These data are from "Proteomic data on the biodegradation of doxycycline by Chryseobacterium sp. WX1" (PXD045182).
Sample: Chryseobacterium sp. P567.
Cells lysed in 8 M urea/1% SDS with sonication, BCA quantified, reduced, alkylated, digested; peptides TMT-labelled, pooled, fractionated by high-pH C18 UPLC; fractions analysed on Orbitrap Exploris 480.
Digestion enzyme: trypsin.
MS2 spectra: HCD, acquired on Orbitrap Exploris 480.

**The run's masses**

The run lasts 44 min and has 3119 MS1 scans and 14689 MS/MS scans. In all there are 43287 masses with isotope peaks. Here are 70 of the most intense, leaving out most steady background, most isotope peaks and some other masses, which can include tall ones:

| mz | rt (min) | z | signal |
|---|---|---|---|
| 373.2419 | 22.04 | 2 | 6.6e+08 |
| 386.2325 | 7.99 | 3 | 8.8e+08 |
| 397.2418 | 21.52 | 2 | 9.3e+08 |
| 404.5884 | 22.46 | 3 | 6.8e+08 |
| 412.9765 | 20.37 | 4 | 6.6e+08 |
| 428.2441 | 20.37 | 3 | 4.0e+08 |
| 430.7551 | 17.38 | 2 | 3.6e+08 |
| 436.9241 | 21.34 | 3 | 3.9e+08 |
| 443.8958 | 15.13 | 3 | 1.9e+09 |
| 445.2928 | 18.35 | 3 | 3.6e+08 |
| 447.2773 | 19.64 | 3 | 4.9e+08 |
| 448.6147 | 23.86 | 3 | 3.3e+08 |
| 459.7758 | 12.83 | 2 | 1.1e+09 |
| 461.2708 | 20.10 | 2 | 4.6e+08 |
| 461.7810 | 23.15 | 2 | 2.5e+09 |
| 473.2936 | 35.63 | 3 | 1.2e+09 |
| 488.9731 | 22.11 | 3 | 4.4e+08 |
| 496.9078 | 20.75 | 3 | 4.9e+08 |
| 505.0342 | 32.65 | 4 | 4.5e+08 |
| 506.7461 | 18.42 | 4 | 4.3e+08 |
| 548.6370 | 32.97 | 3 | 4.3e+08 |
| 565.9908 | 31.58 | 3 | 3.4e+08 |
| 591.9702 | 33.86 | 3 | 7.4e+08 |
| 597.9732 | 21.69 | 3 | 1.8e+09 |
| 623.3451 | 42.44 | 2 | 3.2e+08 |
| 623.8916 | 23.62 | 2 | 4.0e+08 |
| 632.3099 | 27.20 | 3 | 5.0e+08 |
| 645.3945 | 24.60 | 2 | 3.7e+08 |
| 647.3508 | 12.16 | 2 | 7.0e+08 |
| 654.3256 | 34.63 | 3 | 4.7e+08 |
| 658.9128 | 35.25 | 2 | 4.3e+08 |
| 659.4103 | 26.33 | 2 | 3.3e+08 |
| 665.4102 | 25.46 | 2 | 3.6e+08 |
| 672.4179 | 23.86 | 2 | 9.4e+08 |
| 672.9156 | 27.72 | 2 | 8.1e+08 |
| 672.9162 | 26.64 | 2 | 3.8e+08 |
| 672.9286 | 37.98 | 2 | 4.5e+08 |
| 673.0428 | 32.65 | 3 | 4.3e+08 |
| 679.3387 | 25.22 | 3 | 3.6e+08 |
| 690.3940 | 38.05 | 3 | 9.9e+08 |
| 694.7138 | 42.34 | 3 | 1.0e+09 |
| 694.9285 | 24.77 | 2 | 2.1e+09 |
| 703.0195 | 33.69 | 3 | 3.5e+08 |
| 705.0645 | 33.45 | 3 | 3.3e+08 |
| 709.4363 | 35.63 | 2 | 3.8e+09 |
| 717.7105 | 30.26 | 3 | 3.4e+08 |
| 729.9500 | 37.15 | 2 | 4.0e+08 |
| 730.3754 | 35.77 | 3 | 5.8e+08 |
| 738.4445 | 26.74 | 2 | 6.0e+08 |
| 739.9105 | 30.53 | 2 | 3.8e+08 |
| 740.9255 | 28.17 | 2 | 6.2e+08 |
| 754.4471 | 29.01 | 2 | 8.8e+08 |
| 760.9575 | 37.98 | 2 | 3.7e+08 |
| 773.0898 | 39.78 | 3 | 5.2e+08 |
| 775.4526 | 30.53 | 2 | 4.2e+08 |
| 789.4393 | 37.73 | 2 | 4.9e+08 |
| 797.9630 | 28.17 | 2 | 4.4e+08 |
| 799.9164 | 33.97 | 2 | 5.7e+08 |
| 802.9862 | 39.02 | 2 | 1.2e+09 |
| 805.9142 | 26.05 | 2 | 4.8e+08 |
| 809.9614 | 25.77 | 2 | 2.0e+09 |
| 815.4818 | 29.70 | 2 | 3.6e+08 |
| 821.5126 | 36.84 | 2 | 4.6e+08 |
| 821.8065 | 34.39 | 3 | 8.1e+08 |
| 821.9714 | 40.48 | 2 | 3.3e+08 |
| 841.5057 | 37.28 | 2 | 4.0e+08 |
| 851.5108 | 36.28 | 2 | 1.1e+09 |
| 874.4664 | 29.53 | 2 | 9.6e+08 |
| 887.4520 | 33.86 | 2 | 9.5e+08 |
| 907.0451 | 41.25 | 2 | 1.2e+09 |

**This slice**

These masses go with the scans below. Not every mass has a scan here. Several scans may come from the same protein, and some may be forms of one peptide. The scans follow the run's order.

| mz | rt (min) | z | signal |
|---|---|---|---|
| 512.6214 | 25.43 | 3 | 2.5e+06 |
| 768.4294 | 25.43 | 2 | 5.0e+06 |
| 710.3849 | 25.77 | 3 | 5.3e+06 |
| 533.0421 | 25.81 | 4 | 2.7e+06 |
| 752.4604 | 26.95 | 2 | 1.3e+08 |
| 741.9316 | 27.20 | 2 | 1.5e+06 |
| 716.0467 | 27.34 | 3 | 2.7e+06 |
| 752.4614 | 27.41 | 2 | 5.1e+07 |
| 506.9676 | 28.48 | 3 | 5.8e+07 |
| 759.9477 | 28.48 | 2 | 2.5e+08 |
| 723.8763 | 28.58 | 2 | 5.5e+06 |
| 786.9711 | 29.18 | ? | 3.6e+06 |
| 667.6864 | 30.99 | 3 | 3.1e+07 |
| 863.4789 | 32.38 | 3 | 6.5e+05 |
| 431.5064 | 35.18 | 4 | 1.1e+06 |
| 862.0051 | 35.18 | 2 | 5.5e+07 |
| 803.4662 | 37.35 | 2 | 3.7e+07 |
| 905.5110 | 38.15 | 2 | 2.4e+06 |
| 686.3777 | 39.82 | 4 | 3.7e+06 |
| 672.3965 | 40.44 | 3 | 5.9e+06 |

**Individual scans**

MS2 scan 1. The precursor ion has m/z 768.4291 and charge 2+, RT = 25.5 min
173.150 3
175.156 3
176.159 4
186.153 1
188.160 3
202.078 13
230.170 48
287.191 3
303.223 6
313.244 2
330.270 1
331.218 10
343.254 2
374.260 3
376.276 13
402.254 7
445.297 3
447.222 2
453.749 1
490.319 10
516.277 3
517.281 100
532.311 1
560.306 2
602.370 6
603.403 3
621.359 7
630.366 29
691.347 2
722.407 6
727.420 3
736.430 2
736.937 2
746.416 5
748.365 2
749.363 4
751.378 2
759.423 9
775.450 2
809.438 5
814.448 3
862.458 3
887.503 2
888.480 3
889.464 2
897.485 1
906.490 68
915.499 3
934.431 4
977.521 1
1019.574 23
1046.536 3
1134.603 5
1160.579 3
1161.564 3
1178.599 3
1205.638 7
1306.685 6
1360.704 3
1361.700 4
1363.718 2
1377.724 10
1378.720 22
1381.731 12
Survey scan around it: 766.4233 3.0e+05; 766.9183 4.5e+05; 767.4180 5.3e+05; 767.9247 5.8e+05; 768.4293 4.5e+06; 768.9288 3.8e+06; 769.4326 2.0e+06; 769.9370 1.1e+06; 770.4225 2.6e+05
Peaks accounted for:
m/z 376.28: y1 +K(tmt)
m/z 490.32: y2 +N
m/z 621.36: y3 +M
m/z 722.41: y4 +T
m/z 809.44: y5 +S
m/z 906.49: y6 +P
m/z 453.75: y6 2+
m/z 1019.57: y7 +I
m/z 1134.60: y8 +D
m/z 1205.64: y9 +A
m/z 331.22: b1 +(tmt)-T
m/z 402.25: b2 +A
m/z 517.28: b3 +D
m/z 630.37: b4 +I
m/z 727.42: b5 +P
m/z 814.45: b6 +S
m/z 915.50: b7 +T
m/z 1046.54: b8 +M
m/z 1160.58: b9 +N
m/z 888.48: y6-H2O
m/z 889.46: y6-NH3
m/z 897.49: b7-H2O
m/z 303.22: a1
m/z 374.26: a2
m/z 602.37: a4
m/z 887.50: a7
m/z 759.42: parent-H2O 2+
m/z 230.17: whole tag
Best candidate: (tmt)-TADIPSTMNK(tmt)
Reliability: 99%

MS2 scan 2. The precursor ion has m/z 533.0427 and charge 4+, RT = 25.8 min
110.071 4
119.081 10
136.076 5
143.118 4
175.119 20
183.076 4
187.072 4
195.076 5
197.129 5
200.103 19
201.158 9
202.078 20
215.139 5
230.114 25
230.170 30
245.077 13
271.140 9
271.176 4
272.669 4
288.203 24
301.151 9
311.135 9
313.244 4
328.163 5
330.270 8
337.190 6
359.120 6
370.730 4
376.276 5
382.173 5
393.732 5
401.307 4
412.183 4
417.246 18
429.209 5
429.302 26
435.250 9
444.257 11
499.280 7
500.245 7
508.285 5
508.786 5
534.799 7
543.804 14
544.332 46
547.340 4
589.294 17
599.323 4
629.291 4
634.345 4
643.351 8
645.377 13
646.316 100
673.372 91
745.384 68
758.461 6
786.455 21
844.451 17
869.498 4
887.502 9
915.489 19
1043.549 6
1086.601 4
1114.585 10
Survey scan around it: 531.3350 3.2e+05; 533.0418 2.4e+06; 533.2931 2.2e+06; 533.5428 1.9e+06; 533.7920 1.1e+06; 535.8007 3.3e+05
Peaks accounted for:
m/z 175.12: y1 +R
m/z 288.20: y2 +I
m/z 417.25: y3 +E
m/z 589.29: y5 +GD
m/z 646.32: y6 +G
m/z 745.38: y7 +V
m/z 844.45: y8 +V
m/z 915.49: y9 +A
m/z 1043.55: y10 +Q
m/z 1114.59: y11 +A
m/z 429.30: b2 +K(tmt)A
m/z 544.33: b3 +D
m/z 272.67: b3 2+
m/z 673.37: b4 +E
m/z 337.19: b4 2+
m/z 786.46: b5 +I
m/z 393.73: b5 2+
m/z 887.50: b6 +T
m/z 444.26: b6 2+
m/z 508.29: b7 2+ +Q
m/z 1086.60: b8 +A
m/z 543.80: b8 2+
m/z 643.35: b10 2+ +QA
m/z 271.18: y2-NH3
m/z 629.29: y6-NH3
m/z 869.50: b6-H2O
m/z 435.25: b6-H2O 2+
m/z 499.28: b7-H2O 2+
m/z 534.80: b8-H2O 2+
m/z 599.32: b9-NH3 2+
m/z 634.35: b10-H2O 2+
m/z 330.27: a1
m/z 401.31: a2
m/z 645.38: a4
m/z 758.46: a5
m/z 187.07: internal-AD
m/z 197.13: internal-IT-H2O
m/z 200.10: internal-QA
m/z 215.14: internal-IT
m/z 230.11: internal-TQ
m/z 245.08: internal-DE
m/z 271.14: internal-AQA
m/z 301.15: internal-TQA
m/z 328.16: internal-QAQ
m/z 359.12: internal-GGDE
m/z 429.21: internal-TQAQ
m/z 230.17: whole tag
m/z 508.79: b7 2+ isotope
Best candidate: K(tmt)ADEITQAQAVVGGDEIR
Reliability: 98%

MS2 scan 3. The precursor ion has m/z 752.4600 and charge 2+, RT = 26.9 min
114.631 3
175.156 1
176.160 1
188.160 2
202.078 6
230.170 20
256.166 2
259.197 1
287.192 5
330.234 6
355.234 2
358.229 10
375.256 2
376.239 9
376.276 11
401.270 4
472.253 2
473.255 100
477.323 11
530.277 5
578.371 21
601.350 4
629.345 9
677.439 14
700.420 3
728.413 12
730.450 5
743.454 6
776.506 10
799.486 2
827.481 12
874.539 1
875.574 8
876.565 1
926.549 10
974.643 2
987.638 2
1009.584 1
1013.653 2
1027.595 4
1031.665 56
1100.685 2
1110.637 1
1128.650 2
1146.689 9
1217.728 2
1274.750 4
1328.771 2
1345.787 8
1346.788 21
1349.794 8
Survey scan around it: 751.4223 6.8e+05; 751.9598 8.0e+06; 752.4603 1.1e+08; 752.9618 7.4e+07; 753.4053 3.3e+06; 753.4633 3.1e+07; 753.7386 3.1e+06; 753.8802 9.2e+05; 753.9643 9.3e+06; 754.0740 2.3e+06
Peaks accounted for:
m/z 376.28: y1 +K(tmt)
m/z 477.32: y2 +T
m/z 578.37: y3 +T
m/z 677.44: y4 +V
m/z 776.51: y5 +V
m/z 875.57: y6 +V
m/z 974.64: y7 +V
m/z 1031.67: y8 +G
m/z 1146.69: y9 +N(deam)
m/z 1217.73: y10 +A
m/z 287.19: b1 +(tmt)-G
m/z 358.23: b2 +A
m/z 473.26: b3 +N(deam)
m/z 530.28: b4 +G
m/z 629.35: b5 +V
m/z 728.41: b6 +V
m/z 827.48: b7 +V
m/z 926.55: b8 +V
m/z 1027.60: b9 +T
m/z 1128.65: b10 +T
m/z 1013.65: y8-H2O
m/z 1009.58: b9-H2O
m/z 1110.64: b10-H2O
m/z 259.20: a1
m/z 330.23: a2
m/z 601.35: a5
m/z 700.42: a6
m/z 799.49: a7
m/z 743.45: parent-H2O 2+
m/z 256.17: internal-GVV
m/z 355.23: internal-GVVV
m/z 230.17: whole tag
Best candidate: (tmt)-GAN(deam)GVVVVTTK(tmt)
Reliability: 99%

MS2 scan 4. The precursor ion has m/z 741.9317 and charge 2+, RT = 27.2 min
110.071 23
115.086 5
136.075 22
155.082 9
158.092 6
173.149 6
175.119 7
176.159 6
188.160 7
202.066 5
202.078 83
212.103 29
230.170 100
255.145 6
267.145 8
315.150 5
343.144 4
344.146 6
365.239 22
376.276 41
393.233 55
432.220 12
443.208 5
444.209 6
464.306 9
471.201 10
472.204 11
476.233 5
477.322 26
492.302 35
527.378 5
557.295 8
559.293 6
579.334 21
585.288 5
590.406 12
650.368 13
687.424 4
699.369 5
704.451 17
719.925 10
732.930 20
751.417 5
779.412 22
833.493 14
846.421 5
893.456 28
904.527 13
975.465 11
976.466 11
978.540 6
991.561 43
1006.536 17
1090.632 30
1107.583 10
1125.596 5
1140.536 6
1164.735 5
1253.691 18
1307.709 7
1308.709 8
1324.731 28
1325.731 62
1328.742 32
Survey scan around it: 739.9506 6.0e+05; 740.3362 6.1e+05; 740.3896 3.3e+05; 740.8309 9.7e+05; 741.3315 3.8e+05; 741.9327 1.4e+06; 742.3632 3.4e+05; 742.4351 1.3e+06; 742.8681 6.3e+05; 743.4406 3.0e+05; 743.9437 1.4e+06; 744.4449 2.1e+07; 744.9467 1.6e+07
Peaks accounted for:
m/z 376.28: y1 +K(tmt)
m/z 477.32: y2 +T
m/z 590.41: y3 +L
m/z 704.45: y4 +N
m/z 833.49: y5 +E
m/z 904.53: y6 +A
m/z 991.56: y7 +S
m/z 1090.63: y8 +V
m/z 393.23: b1 +(tmt)-Y
m/z 492.30: b2 +V
m/z 579.33: b3 +S
m/z 650.37: b4 +A
m/z 779.41: b5 +E
m/z 893.46: b6 +N
m/z 1006.54: b7 +L
m/z 1107.58: b8 +T
m/z 687.42: y4-NH3
m/z 365.24: a1
m/z 464.31: a2
m/z 751.42: a5
m/z 978.54: a7
m/z 732.93: parent-H2O 2+
m/z 136.08: immonium Y
m/z 230.17: whole tag
Best candidate: (tmt)-YVSAENLTK(tmt)
Reliability: 99%

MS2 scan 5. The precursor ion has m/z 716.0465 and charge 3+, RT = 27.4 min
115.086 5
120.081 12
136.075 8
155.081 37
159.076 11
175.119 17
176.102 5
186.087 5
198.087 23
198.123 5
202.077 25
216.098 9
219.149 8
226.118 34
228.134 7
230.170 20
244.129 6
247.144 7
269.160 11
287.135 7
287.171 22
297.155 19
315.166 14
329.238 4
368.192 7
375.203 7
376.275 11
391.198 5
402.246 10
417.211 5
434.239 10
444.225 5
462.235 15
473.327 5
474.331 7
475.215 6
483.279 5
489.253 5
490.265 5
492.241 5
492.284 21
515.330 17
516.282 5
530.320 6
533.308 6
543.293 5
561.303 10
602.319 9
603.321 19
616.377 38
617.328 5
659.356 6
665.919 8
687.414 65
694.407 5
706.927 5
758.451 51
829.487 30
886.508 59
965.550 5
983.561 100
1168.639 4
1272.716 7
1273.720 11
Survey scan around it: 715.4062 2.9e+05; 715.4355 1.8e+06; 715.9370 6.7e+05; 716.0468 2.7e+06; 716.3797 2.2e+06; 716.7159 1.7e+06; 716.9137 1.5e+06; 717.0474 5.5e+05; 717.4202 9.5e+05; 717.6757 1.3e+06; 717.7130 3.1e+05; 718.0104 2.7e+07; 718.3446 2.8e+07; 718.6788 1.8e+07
Peaks accounted for:
m/z 175.12: y1 +R
m/z 402.25: y3 +QV
m/z 515.33: y4 +I
m/z 616.38: y5 +T
m/z 687.41: y6 +A
m/z 758.45: y7 +A
m/z 829.49: y8 +A
m/z 886.51: y9 +G
m/z 983.56: y10 +P
m/z 492.28: y10 2+
m/z 1168.64: y12 +GQ
m/z 159.08: b2 +AS
m/z 216.10: b3 +G
m/z 315.17: b4 +V
m/z 462.24: b5 +F
m/z 561.30: b6 +V
m/z 965.55: y10-H2O
m/z 483.28: y10-H2O 2+
m/z 198.09: b3-H2O
m/z 297.16: b4-H2O
m/z 444.23: b5-H2O
m/z 543.29: b6-H2O
m/z 287.17: a4
m/z 434.24: a5
m/z 533.31: a6
m/z 155.08: internal-PG
m/z 186.09: internal-GQ
m/z 198.12: internal-QP-CO
m/z 219.15: internal-VF-CO
m/z 226.12: internal-QP
m/z 228.13: internal-VQ
m/z 244.13: internal-SGV
m/z 247.14: internal-VF
m/z 287.14: internal-TGQ
m/z 368.19: internal-PGAAA
m/z 375.20: internal-FVQ
m/z 391.20: internal-SGVF
m/z 120.08: immonium F
Best candidate: ASGVFVQSTTGQPGAAATIQVR
Reliability: 99%

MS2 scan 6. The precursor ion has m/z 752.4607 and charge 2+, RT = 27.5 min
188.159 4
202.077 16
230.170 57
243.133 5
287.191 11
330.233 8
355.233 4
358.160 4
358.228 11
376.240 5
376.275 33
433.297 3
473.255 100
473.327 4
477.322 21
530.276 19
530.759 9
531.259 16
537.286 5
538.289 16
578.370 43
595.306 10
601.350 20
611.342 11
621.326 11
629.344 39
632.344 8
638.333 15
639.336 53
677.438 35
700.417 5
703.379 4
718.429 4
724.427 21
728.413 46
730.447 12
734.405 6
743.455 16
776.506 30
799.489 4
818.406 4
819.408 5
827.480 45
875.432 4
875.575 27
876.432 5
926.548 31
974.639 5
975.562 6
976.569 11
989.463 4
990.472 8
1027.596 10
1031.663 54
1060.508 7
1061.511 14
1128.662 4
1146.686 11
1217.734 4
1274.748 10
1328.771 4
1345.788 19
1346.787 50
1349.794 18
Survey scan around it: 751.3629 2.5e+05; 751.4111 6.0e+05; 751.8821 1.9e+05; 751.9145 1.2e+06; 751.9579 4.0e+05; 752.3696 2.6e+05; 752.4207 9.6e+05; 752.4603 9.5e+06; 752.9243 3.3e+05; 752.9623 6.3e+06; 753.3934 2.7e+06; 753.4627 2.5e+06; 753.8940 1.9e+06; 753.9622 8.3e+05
Same precursor as scan 3. Shared peaks include that scan's y3, y4, y5, y6, y7, y8, y9 and y10.
Peaks accounted for:
m/z 376.28: y1 +K(tmt)
m/z 477.32: y2 +T
m/z 578.37: y3 +T
m/z 677.44: y4 +V
m/z 776.51: y5 +V
m/z 875.58: y6 +V
m/z 974.64: y7 +V
m/z 1031.66: y8 +G
m/z 1146.69: y9 +N(deam)
m/z 1217.73: y10 +A
m/z 287.19: b1 +(tmt)-G
m/z 358.23: b2 +A
m/z 473.26: b3 +N(deam)
m/z 530.28: b4 +G
m/z 629.34: b5 +V
m/z 728.41: b6 +V
m/z 827.48: b7 +V
m/z 926.55: b8 +V
m/z 1027.60: b9 +T
m/z 330.23: a2
m/z 601.35: a5
m/z 700.42: a6
m/z 799.49: a7
m/z 743.46: parent-H2O 2+
m/z 355.23: internal-GVVV
m/z 230.17: whole tag
Best candidate: (tmt)-GAN(deam)GVVVVTTK(tmt)
Reliability: 99%

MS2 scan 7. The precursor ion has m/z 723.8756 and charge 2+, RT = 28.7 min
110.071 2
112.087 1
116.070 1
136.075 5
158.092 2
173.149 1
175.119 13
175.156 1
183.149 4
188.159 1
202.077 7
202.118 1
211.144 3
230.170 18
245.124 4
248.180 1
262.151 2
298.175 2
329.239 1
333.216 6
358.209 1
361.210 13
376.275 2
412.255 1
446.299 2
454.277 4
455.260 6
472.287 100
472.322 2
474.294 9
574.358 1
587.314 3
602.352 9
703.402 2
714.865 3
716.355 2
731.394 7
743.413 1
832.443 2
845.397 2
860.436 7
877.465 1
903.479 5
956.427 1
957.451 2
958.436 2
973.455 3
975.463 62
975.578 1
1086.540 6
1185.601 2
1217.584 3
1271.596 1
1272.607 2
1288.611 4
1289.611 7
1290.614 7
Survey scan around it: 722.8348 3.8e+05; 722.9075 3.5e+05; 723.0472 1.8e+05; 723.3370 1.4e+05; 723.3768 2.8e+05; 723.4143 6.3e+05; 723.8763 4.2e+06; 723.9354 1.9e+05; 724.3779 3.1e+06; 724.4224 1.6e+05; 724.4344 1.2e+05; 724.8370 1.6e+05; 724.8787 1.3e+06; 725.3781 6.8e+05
Peaks accounted for:
m/z 175.12: y1 +R
m/z 262.15: y2 +S
m/z 472.29: y4 +PL
m/z 587.31: y5 +D
m/z 716.36: y6 +E
m/z 845.40: y7 +E
m/z 973.46: y8 +Q
m/z 1086.54: y9 +L
m/z 361.21: b1 +(tmt)-M
m/z 474.29: b2 +L
m/z 602.35: b3 +Q
m/z 731.39: b4 +E
m/z 860.44: b5 +E
m/z 975.46: b6 +D
m/z 1185.60: b8 +PL
m/z 158.09: y1-NH3
m/z 245.12: y2-NH3
m/z 358.21: y3-NH3
m/z 454.28: y4-H2O
m/z 455.26: y4-NH3
m/z 956.43: y8-NH3
m/z 957.45: b6-H2O
m/z 958.44: b6-NH3
m/z 333.22: a1
m/z 446.30: a2
m/z 574.36: a3
m/z 703.40: a4
m/z 832.44: a5
m/z 714.87: parent-H2O 2+
m/z 183.15: internal-PL-CO
m/z 211.14: internal-PL
m/z 298.18: internal-PLS
m/z 112.09: immonium R-NH3
m/z 230.17: whole tag
Best candidate: (tmt)-MLQEEDPLSR
Reliability: 99%

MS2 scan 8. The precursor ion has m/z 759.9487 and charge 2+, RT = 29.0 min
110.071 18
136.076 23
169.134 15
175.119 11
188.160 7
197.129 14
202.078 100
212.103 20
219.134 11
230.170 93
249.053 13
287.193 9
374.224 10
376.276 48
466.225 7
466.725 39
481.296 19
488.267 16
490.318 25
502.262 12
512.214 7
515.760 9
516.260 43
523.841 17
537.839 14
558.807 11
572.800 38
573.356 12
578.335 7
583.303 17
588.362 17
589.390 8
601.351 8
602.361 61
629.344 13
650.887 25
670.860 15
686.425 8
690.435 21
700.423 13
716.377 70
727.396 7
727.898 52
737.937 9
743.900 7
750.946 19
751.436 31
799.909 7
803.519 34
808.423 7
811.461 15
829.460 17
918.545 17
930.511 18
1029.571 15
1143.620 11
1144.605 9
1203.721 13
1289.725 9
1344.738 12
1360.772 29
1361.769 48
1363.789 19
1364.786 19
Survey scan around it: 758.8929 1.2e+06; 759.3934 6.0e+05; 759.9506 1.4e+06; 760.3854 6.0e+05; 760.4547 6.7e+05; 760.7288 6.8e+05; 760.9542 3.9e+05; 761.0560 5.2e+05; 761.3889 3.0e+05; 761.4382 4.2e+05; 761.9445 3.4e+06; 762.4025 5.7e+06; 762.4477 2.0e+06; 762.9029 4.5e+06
Peaks accounted for:
m/z 376.28: y1 +K(tmt)
m/z 490.32: y2 +N
m/z 589.39: y3 +V
m/z 690.44: y4 +T
m/z 803.52: y5 +I
m/z 918.55: y6 +D
m/z 287.19: b1 +(tmt)-G
m/z 374.22: b2 +S
m/z 488.27: b3 +N
m/z 601.35: b4 +L
m/z 716.38: b5 +D
m/z 829.46: b6 +I
m/z 930.51: b7 +T
m/z 1029.57: b8 +V
m/z 1143.62: b9 +N
m/z 573.36: a4
m/z 750.95: parent-H2O 2+
m/z 751.44: parent-NH3 2+
m/z 230.17: whole tag
Best candidate: (tmt)-GSNLDITVNK(tmt)
Reliability: 99%

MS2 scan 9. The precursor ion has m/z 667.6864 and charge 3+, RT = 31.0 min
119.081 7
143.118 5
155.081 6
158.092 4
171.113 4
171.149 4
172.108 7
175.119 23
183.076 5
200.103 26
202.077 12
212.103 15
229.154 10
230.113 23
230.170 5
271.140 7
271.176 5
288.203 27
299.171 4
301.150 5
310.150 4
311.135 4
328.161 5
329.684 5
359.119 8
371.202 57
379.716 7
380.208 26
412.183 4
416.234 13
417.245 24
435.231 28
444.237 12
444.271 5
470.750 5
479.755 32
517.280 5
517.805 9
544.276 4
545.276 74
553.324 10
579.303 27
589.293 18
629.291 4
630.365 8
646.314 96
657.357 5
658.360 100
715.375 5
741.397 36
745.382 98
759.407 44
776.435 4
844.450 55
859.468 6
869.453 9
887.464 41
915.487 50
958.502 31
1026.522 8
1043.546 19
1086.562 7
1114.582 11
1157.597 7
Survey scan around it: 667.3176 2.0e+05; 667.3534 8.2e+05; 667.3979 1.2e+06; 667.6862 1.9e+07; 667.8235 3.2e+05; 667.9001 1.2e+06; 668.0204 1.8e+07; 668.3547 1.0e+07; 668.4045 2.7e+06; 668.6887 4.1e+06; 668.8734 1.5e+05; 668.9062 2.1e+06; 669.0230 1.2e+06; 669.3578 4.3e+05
Relative to scan 2, the neutral mass is about 128.10 Da lighter. The peaks in common include that scan's y3, y5, y6, y7, y8, y9, y10 and y11. Shifted by that mass: scan 2's b3 to 416.23 (b2 here), b4 to 545.28 (b3 here), b5 to 658.36 (b4 here), b6 to 759.41 (b5 here), b8 to 958.50 (b7 here).
Peaks accounted for:
m/z 175.12: y1 +R
m/z 288.20: y2 +I
m/z 417.25: y3 +E
m/z 589.29: y5 +GD
m/z 646.31: y6 +G
m/z 745.38: y7 +V
m/z 844.45: y8 +V
m/z 915.49: y9 +A
m/z 1043.55: y10 +Q
m/z 1114.58: y11 +A
m/z 416.23: b2 +(tmt)-AD
m/z 545.28: b3 +E
m/z 658.36: b4 +I
m/z 759.41: b5 +T
m/z 887.46: b6 +Q
m/z 958.50: b7 +A
m/z 1086.56: b8 +Q
m/z 1157.60: b9 +A
m/z 158.09: y1-NH3
m/z 271.18: y2-NH3
m/z 629.29: y6-NH3
m/z 1026.52: y10-NH3
m/z 741.40: b5-H2O
m/z 869.45: b6-H2O
m/z 517.28: a3
m/z 630.37: a4
m/z 859.47: a6
m/z 143.12: internal-AV-CO
m/z 171.11: internal-AV
m/z 172.11: internal-QA-CO
m/z 200.10: internal-QA
m/z 212.10: internal-TQ-H2O
m/z 230.11: internal-TQ
m/z 271.14: internal-AQA
m/z 299.17: internal-QAV
m/z 301.15: internal-TQA
m/z 328.16: internal-QAQ
m/z 359.12: internal-GGDE
m/z 230.17: whole tag
Best candidate: (tmt)-ADEITQAQAVVGGDEIR
Reliability: 99%

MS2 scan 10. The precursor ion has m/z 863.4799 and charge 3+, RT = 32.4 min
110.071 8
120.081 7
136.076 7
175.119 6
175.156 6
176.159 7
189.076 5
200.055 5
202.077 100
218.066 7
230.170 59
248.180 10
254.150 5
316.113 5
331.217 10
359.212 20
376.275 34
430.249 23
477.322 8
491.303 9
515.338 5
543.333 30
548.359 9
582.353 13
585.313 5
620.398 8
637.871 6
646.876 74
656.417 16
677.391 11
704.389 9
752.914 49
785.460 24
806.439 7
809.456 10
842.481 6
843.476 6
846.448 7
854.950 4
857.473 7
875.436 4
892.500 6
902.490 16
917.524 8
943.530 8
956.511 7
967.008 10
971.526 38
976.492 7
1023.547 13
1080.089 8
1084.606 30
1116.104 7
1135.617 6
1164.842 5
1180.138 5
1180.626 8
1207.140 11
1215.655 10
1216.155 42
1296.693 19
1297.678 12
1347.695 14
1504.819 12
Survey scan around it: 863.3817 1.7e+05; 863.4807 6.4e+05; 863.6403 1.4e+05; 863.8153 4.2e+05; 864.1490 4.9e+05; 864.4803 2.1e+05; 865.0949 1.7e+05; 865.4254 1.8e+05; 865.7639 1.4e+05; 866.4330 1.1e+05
Peaks accounted for:
m/z 376.28: y1 +K(tmt)
m/z 477.32: y2 +T
m/z 548.36: y3 +A
m/z 806.44: y5 +EE
m/z 582.35: y6 2+ +K(tmt)
m/z 646.88: y7 2+ +E
m/z 704.39: y8 2+ +N(deam)
m/z 1504.82: y9 +P
m/z 752.91: y9 2+
m/z 809.46: y10 2+ +I
m/z 902.49: y12 2+ +GE
m/z 967.01: y13 2+ +E
m/z 1023.55: y14 2+ +L
m/z 1080.09: y15 2+ +I
m/z 359.21: b1 +(tmt)-E
m/z 430.25: b2 +A
m/z 543.33: b3 +I
m/z 656.42: b4 +L
m/z 785.46: b5 +E
m/z 842.48: b6 +G
m/z 971.53: b7 +E
m/z 1084.61: b8 +I
m/z 1296.69: b10 +PN(deam)
m/z 956.51: b13 2+ +EK(tmt)E
m/z 637.87: y7-H2O 2+
m/z 331.22: a1
m/z 515.34: a3
m/z 943.53: a7
m/z 857.47: parent-H2O 3+
m/z 316.11: internal-EGE
m/z 230.17: whole tag
Best candidate: (tmt)-EAILEGEIPN(deam)EK(tmt)EEATK(tmt)
Reliability: 99%

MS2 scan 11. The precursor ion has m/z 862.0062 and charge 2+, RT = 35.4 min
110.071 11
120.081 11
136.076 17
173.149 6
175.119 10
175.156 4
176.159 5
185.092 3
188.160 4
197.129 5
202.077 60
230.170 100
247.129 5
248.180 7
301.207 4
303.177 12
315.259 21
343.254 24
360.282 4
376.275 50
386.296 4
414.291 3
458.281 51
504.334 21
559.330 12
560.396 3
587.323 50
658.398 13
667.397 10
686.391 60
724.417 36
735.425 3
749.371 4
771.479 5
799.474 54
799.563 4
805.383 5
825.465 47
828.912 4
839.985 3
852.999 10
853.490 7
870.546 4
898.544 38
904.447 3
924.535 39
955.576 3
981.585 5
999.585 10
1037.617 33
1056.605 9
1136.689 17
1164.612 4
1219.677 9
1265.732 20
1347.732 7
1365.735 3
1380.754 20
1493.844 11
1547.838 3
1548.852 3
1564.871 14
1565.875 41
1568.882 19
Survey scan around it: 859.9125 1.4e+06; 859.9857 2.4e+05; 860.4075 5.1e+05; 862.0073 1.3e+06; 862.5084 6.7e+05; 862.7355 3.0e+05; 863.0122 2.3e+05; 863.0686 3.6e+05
Peaks accounted for:
m/z 376.28: y1 +K(tmt)
m/z 504.33: y2 +Q
m/z 667.40: y3 +Y
m/z 724.42: y4 +G
m/z 825.47: y5 +T
m/z 924.54: y6 +V
m/z 1037.62: y7 +I
m/z 1136.69: y8 +V
m/z 1265.73: y9 +E
m/z 1380.75: y10 +D
m/z 343.25: b1 +(tmt)-I
m/z 458.28: b2 +D
m/z 587.32: b3 +E
m/z 686.39: b4 +V
m/z 799.47: b5 +I
m/z 898.54: b6 +V
m/z 999.59: b7 +T
m/z 1056.61: b8 +G
m/z 1219.68: b9 +Y
m/z 1347.73: b10 +Q
m/z 981.59: b7-H2O
m/z 315.26: a1
m/z 559.33: a3
m/z 658.40: a4
m/z 771.48: a5
m/z 870.55: a6
m/z 853.00: parent-H2O 2+
m/z 853.49: parent-NH3 2+
m/z 136.08: immonium Y
m/z 230.17: whole tag
Best candidate: (tmt)-IDEVIVTGYQK(tmt)
Reliability: 99%

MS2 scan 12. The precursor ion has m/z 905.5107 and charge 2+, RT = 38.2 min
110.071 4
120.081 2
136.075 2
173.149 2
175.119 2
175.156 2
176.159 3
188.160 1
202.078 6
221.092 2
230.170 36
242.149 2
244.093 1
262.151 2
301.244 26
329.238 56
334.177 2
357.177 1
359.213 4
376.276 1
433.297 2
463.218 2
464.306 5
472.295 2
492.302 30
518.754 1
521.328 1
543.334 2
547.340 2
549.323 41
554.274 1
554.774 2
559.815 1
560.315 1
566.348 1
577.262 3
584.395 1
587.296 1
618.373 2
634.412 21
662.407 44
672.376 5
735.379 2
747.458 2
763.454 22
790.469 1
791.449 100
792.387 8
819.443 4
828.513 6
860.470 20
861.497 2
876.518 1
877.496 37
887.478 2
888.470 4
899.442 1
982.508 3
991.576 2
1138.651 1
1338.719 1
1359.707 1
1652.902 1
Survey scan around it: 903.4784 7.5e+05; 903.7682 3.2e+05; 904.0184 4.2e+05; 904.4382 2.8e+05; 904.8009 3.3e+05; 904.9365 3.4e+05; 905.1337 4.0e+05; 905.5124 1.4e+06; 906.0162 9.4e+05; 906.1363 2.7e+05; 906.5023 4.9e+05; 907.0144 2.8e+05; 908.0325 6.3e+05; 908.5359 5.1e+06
Peaks accounted for:
m/z 376.28: y1 +K(tmt)
m/z 433.30: y2 +G
m/z 547.34: y3 +N
m/z 618.37: y4 +A
m/z 828.51: y6 +PL
m/z 991.58: y7 +Y
m/z 1138.65: y8 +F
m/z 1338.72: y10 +AE
m/z 359.21: b1 +(tmt)-E
m/z 472.30: b2 +I
m/z 543.33: b3 +A
m/z 672.38: b4 +E
m/z 819.44: b5 +F
m/z 982.51: b6 +Y
m/z 1359.71: b10-H2O
m/z 791.45: a5
m/z 120.08: immonium F
m/z 136.08: immonium Y
m/z 230.17: whole tag
Best candidate: (tmt)-EIAEFYPLANGK(tmt)
Reliability: 90%

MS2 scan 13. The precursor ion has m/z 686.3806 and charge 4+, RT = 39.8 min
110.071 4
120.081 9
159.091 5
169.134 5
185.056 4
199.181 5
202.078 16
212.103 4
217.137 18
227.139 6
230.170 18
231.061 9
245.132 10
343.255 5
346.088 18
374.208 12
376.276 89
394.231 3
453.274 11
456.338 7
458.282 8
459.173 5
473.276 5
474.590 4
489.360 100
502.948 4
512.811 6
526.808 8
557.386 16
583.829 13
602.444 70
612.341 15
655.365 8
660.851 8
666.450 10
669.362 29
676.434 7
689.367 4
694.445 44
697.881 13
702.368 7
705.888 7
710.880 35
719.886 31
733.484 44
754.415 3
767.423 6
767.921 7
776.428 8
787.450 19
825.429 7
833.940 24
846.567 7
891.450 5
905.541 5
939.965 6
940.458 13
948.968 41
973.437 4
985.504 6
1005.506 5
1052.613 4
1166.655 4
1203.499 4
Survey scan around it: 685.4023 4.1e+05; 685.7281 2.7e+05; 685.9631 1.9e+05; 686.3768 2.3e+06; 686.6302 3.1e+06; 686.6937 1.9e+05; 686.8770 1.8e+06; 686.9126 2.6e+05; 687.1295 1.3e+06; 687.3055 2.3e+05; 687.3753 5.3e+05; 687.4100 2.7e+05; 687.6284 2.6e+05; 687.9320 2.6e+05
Peaks accounted for:
m/z 376.28: y1 +K(tmt)
m/z 489.36: y2 +I
m/z 602.44: y3 +L
m/z 733.48: y4 +M
m/z 846.57: y5 +I
m/z 343.26: b1 +(tmt)-I
m/z 456.34: b2 +I
m/z 557.39: b3 +T
m/z 694.45: b4 +H
m/z 905.54: b6 +PN
m/z 453.27: b6 2+
m/z 1052.61: b7 +F
m/z 526.81: b7 2+
m/z 1166.66: b8 +N
m/z 583.83: b8 2+
m/z 612.34: b9 2+ +G
m/z 669.36: b10 2+ +N
m/z 719.89: b11 2+ +T
m/z 776.43: b12 2+ +L
m/z 833.94: b13 2+ +D
m/z 891.45: b14 2+ +N(deam)
m/z 948.97: b15 2+ +D
m/z 1005.51: b16 2+ +I
m/z 676.43: b4-H2O
m/z 660.85: b10-NH3 2+
m/z 710.88: b11-H2O 2+
m/z 767.42: b12-H2O 2+
m/z 767.92: b12-NH3 2+
m/z 825.43: b13-NH3 2+
m/z 939.97: b15-H2O 2+
m/z 940.46: b15-NH3 2+
m/z 666.45: a4
m/z 212.10: internal-PN
m/z 217.14: internal-IM-CO
m/z 231.06: internal-DN(deam)
m/z 245.13: internal-IM
m/z 346.09: internal-DN(deam)D
m/z 459.17: internal-LDN(deam)D
m/z 110.07: immonium H
m/z 120.08: immonium F
m/z 230.17: whole tag
Best candidate: (tmt)-IITHPNFNGNTLDN(deam)DIMLIK(tmt)
Reliability: 90%
Lower-ranked matches: (tmt)-IITHPNFNGNTLDNDIMLIK(tmt) picked at isotope +1 5%
A deamidated peptide is hard to tell from a heavier isotope of the unmodified one.

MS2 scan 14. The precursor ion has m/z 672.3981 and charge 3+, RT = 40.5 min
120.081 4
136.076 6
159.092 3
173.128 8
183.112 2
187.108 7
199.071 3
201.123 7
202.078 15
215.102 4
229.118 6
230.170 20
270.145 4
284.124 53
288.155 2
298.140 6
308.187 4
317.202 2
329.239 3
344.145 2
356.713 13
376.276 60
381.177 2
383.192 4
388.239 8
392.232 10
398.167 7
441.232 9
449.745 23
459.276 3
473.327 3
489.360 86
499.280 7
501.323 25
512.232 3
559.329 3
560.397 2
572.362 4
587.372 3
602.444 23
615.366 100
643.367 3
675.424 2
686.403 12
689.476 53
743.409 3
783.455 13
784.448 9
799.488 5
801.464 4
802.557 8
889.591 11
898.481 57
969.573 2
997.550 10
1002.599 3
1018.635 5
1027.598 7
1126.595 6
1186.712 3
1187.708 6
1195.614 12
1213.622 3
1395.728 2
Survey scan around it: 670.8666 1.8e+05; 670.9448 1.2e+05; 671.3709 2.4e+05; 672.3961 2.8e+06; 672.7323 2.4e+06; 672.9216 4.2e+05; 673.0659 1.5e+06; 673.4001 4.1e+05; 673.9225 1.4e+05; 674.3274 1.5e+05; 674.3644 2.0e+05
Peaks accounted for:
m/z 376.28: y1 +K(tmt)
m/z 489.36: y2 +L
m/z 602.44: y3 +I
m/z 689.48: y4 +S
m/z 802.56: y5 +I
m/z 889.59: y6 +S
m/z 1018.64: y7 +E
m/z 317.20: b1 +(tmt)-S
m/z 388.24: b2 +A
m/z 501.32: b3 +I
m/z 615.37: b4 +N
m/z 783.46: b6 +PA
m/z 898.48: b7 +D
m/z 997.55: b8 +V
m/z 1126.60: b9 +E
m/z 1213.62: b10 +S
m/z 1195.61: b10-H2O
m/z 1395.73: b12-H2O
m/z 473.33: a3
m/z 587.37: a4
m/z 173.13: internal-SI-CO
m/z 183.11: internal-SI-H2O
m/z 187.11: internal-DV-CO
m/z 201.12: internal-SI
m/z 215.10: internal-DV
m/z 229.12: internal-VE
m/z 270.15: internal-SIS-H2O
m/z 284.12: internal-PAD
m/z 288.16: internal-SIS
m/z 344.15: internal-DVE
m/z 383.19: internal-PADV
m/z 398.17: internal-NPAD
m/z 512.23: internal-PADVE
m/z 230.17: whole tag
Best candidate: (tmt)-SAINPADVESISILK(tmt)
Reliability: 99%

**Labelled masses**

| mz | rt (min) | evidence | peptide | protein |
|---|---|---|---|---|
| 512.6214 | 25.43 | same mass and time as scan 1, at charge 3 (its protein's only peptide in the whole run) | (tmt)-TADIPSTMNK(tmt) | TetR/AcrR family transcriptional regulator (A0A411DK80) (rests on one peptide) |
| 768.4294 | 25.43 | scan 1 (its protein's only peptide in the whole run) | (tmt)-TADIPSTMNK(tmt) | TetR/AcrR family transcriptional regulator (A0A411DK80) (rests on one peptide) |
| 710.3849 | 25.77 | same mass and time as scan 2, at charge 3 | K(tmt)ADEITQAQAVVGGDEIR | SusC/RagA family TonB-linked outer membrane protein (A0A411DJ50) |
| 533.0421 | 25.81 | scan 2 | K(tmt)ADEITQAQAVVGGDEIR | SusC/RagA family TonB-linked outer membrane protein (A0A411DJ50) |
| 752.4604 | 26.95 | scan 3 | (tmt)-GAN(deam)GVVVVTTK(tmt) | SusC/RagA family TonB-linked outer membrane protein (A0A411DJ50) |
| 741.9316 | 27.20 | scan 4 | (tmt)-YVSAENLTK(tmt) | ABC transporter ATP-binding protein (A0A411DKQ8) |
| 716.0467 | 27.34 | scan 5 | ASGVFVQSTTGQPGAAATIQVR | SusC/RagA family TonB-linked outer membrane protein (A0A411DJ50) |
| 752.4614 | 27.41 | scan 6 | (tmt)-GAN(deam)GVVVVTTK(tmt) | SusC/RagA family TonB-linked outer membrane protein (A0A411DJ50) |
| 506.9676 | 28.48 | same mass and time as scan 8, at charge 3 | (tmt)-GSNLDITVNK(tmt) | SusC/RagA family TonB-linked outer membrane protein (A0A411DJ50) |
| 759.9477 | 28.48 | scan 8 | (tmt)-GSNLDITVNK(tmt) | SusC/RagA family TonB-linked outer membrane protein (A0A411DJ50) |
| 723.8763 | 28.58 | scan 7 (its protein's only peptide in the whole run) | (tmt)-MLQEEDPLSR | Phosphoenolpyruvate carboxylase (A0A411DM15) (rests on one peptide) |
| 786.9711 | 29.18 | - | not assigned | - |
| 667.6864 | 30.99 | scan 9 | (tmt)-ADEITQAQAVVGGDEIR | SusC/RagA family TonB-linked outer membrane protein (A0A411DJ50) |
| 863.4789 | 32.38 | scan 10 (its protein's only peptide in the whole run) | (tmt)-EAILEGEIPN(deam)EK(tmt)EEATK(tmt) | HD domain-containing protein (A0AAD0YVH7) (rests on one peptide) |
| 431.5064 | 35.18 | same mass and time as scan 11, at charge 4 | (tmt)-IDEVIVTGYQK(tmt) | SusC/RagA family TonB-linked outer membrane protein (A0A411DJ50) |
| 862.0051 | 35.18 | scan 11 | (tmt)-IDEVIVTGYQK(tmt) | SusC/RagA family TonB-linked outer membrane protein (A0A411DJ50) |
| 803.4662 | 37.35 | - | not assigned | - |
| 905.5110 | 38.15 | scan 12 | (tmt)-EIAEFYPLANGK(tmt) | ABC transporter ATP-binding protein (A0A411DKQ8) |
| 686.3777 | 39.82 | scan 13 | (tmt)-IITHPNFNGNTLDN(deam)DIMLIK(tmt) | Trypsin (P00761) of Sus scrofa, a contaminant |
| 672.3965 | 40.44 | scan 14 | (tmt)-SAINPADVESISILK(tmt) | SusC/RagA family TonB-linked outer membrane protein (A0A411DJ50) |

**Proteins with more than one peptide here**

- Scans 2, 3, 5, 6, 8, 9, 11 and 14: 7 peptides of SusC/RagA family TonB-linked outer membrane protein (EU348_04210, A0A411DJ50, Chryseobacterium indologenes). These scans cover residues 36-46, 48-65, 81-102, 128-142, 154-164 and 397-406 of its 931 residues.
- Scans 4 and 12: 2 peptides of ABC transporter ATP-binding protein (EU348_06500, A0A411DKQ8, Chryseobacterium indologenes). These scans cover residues 3-11 and 403-414 of its 630 residues.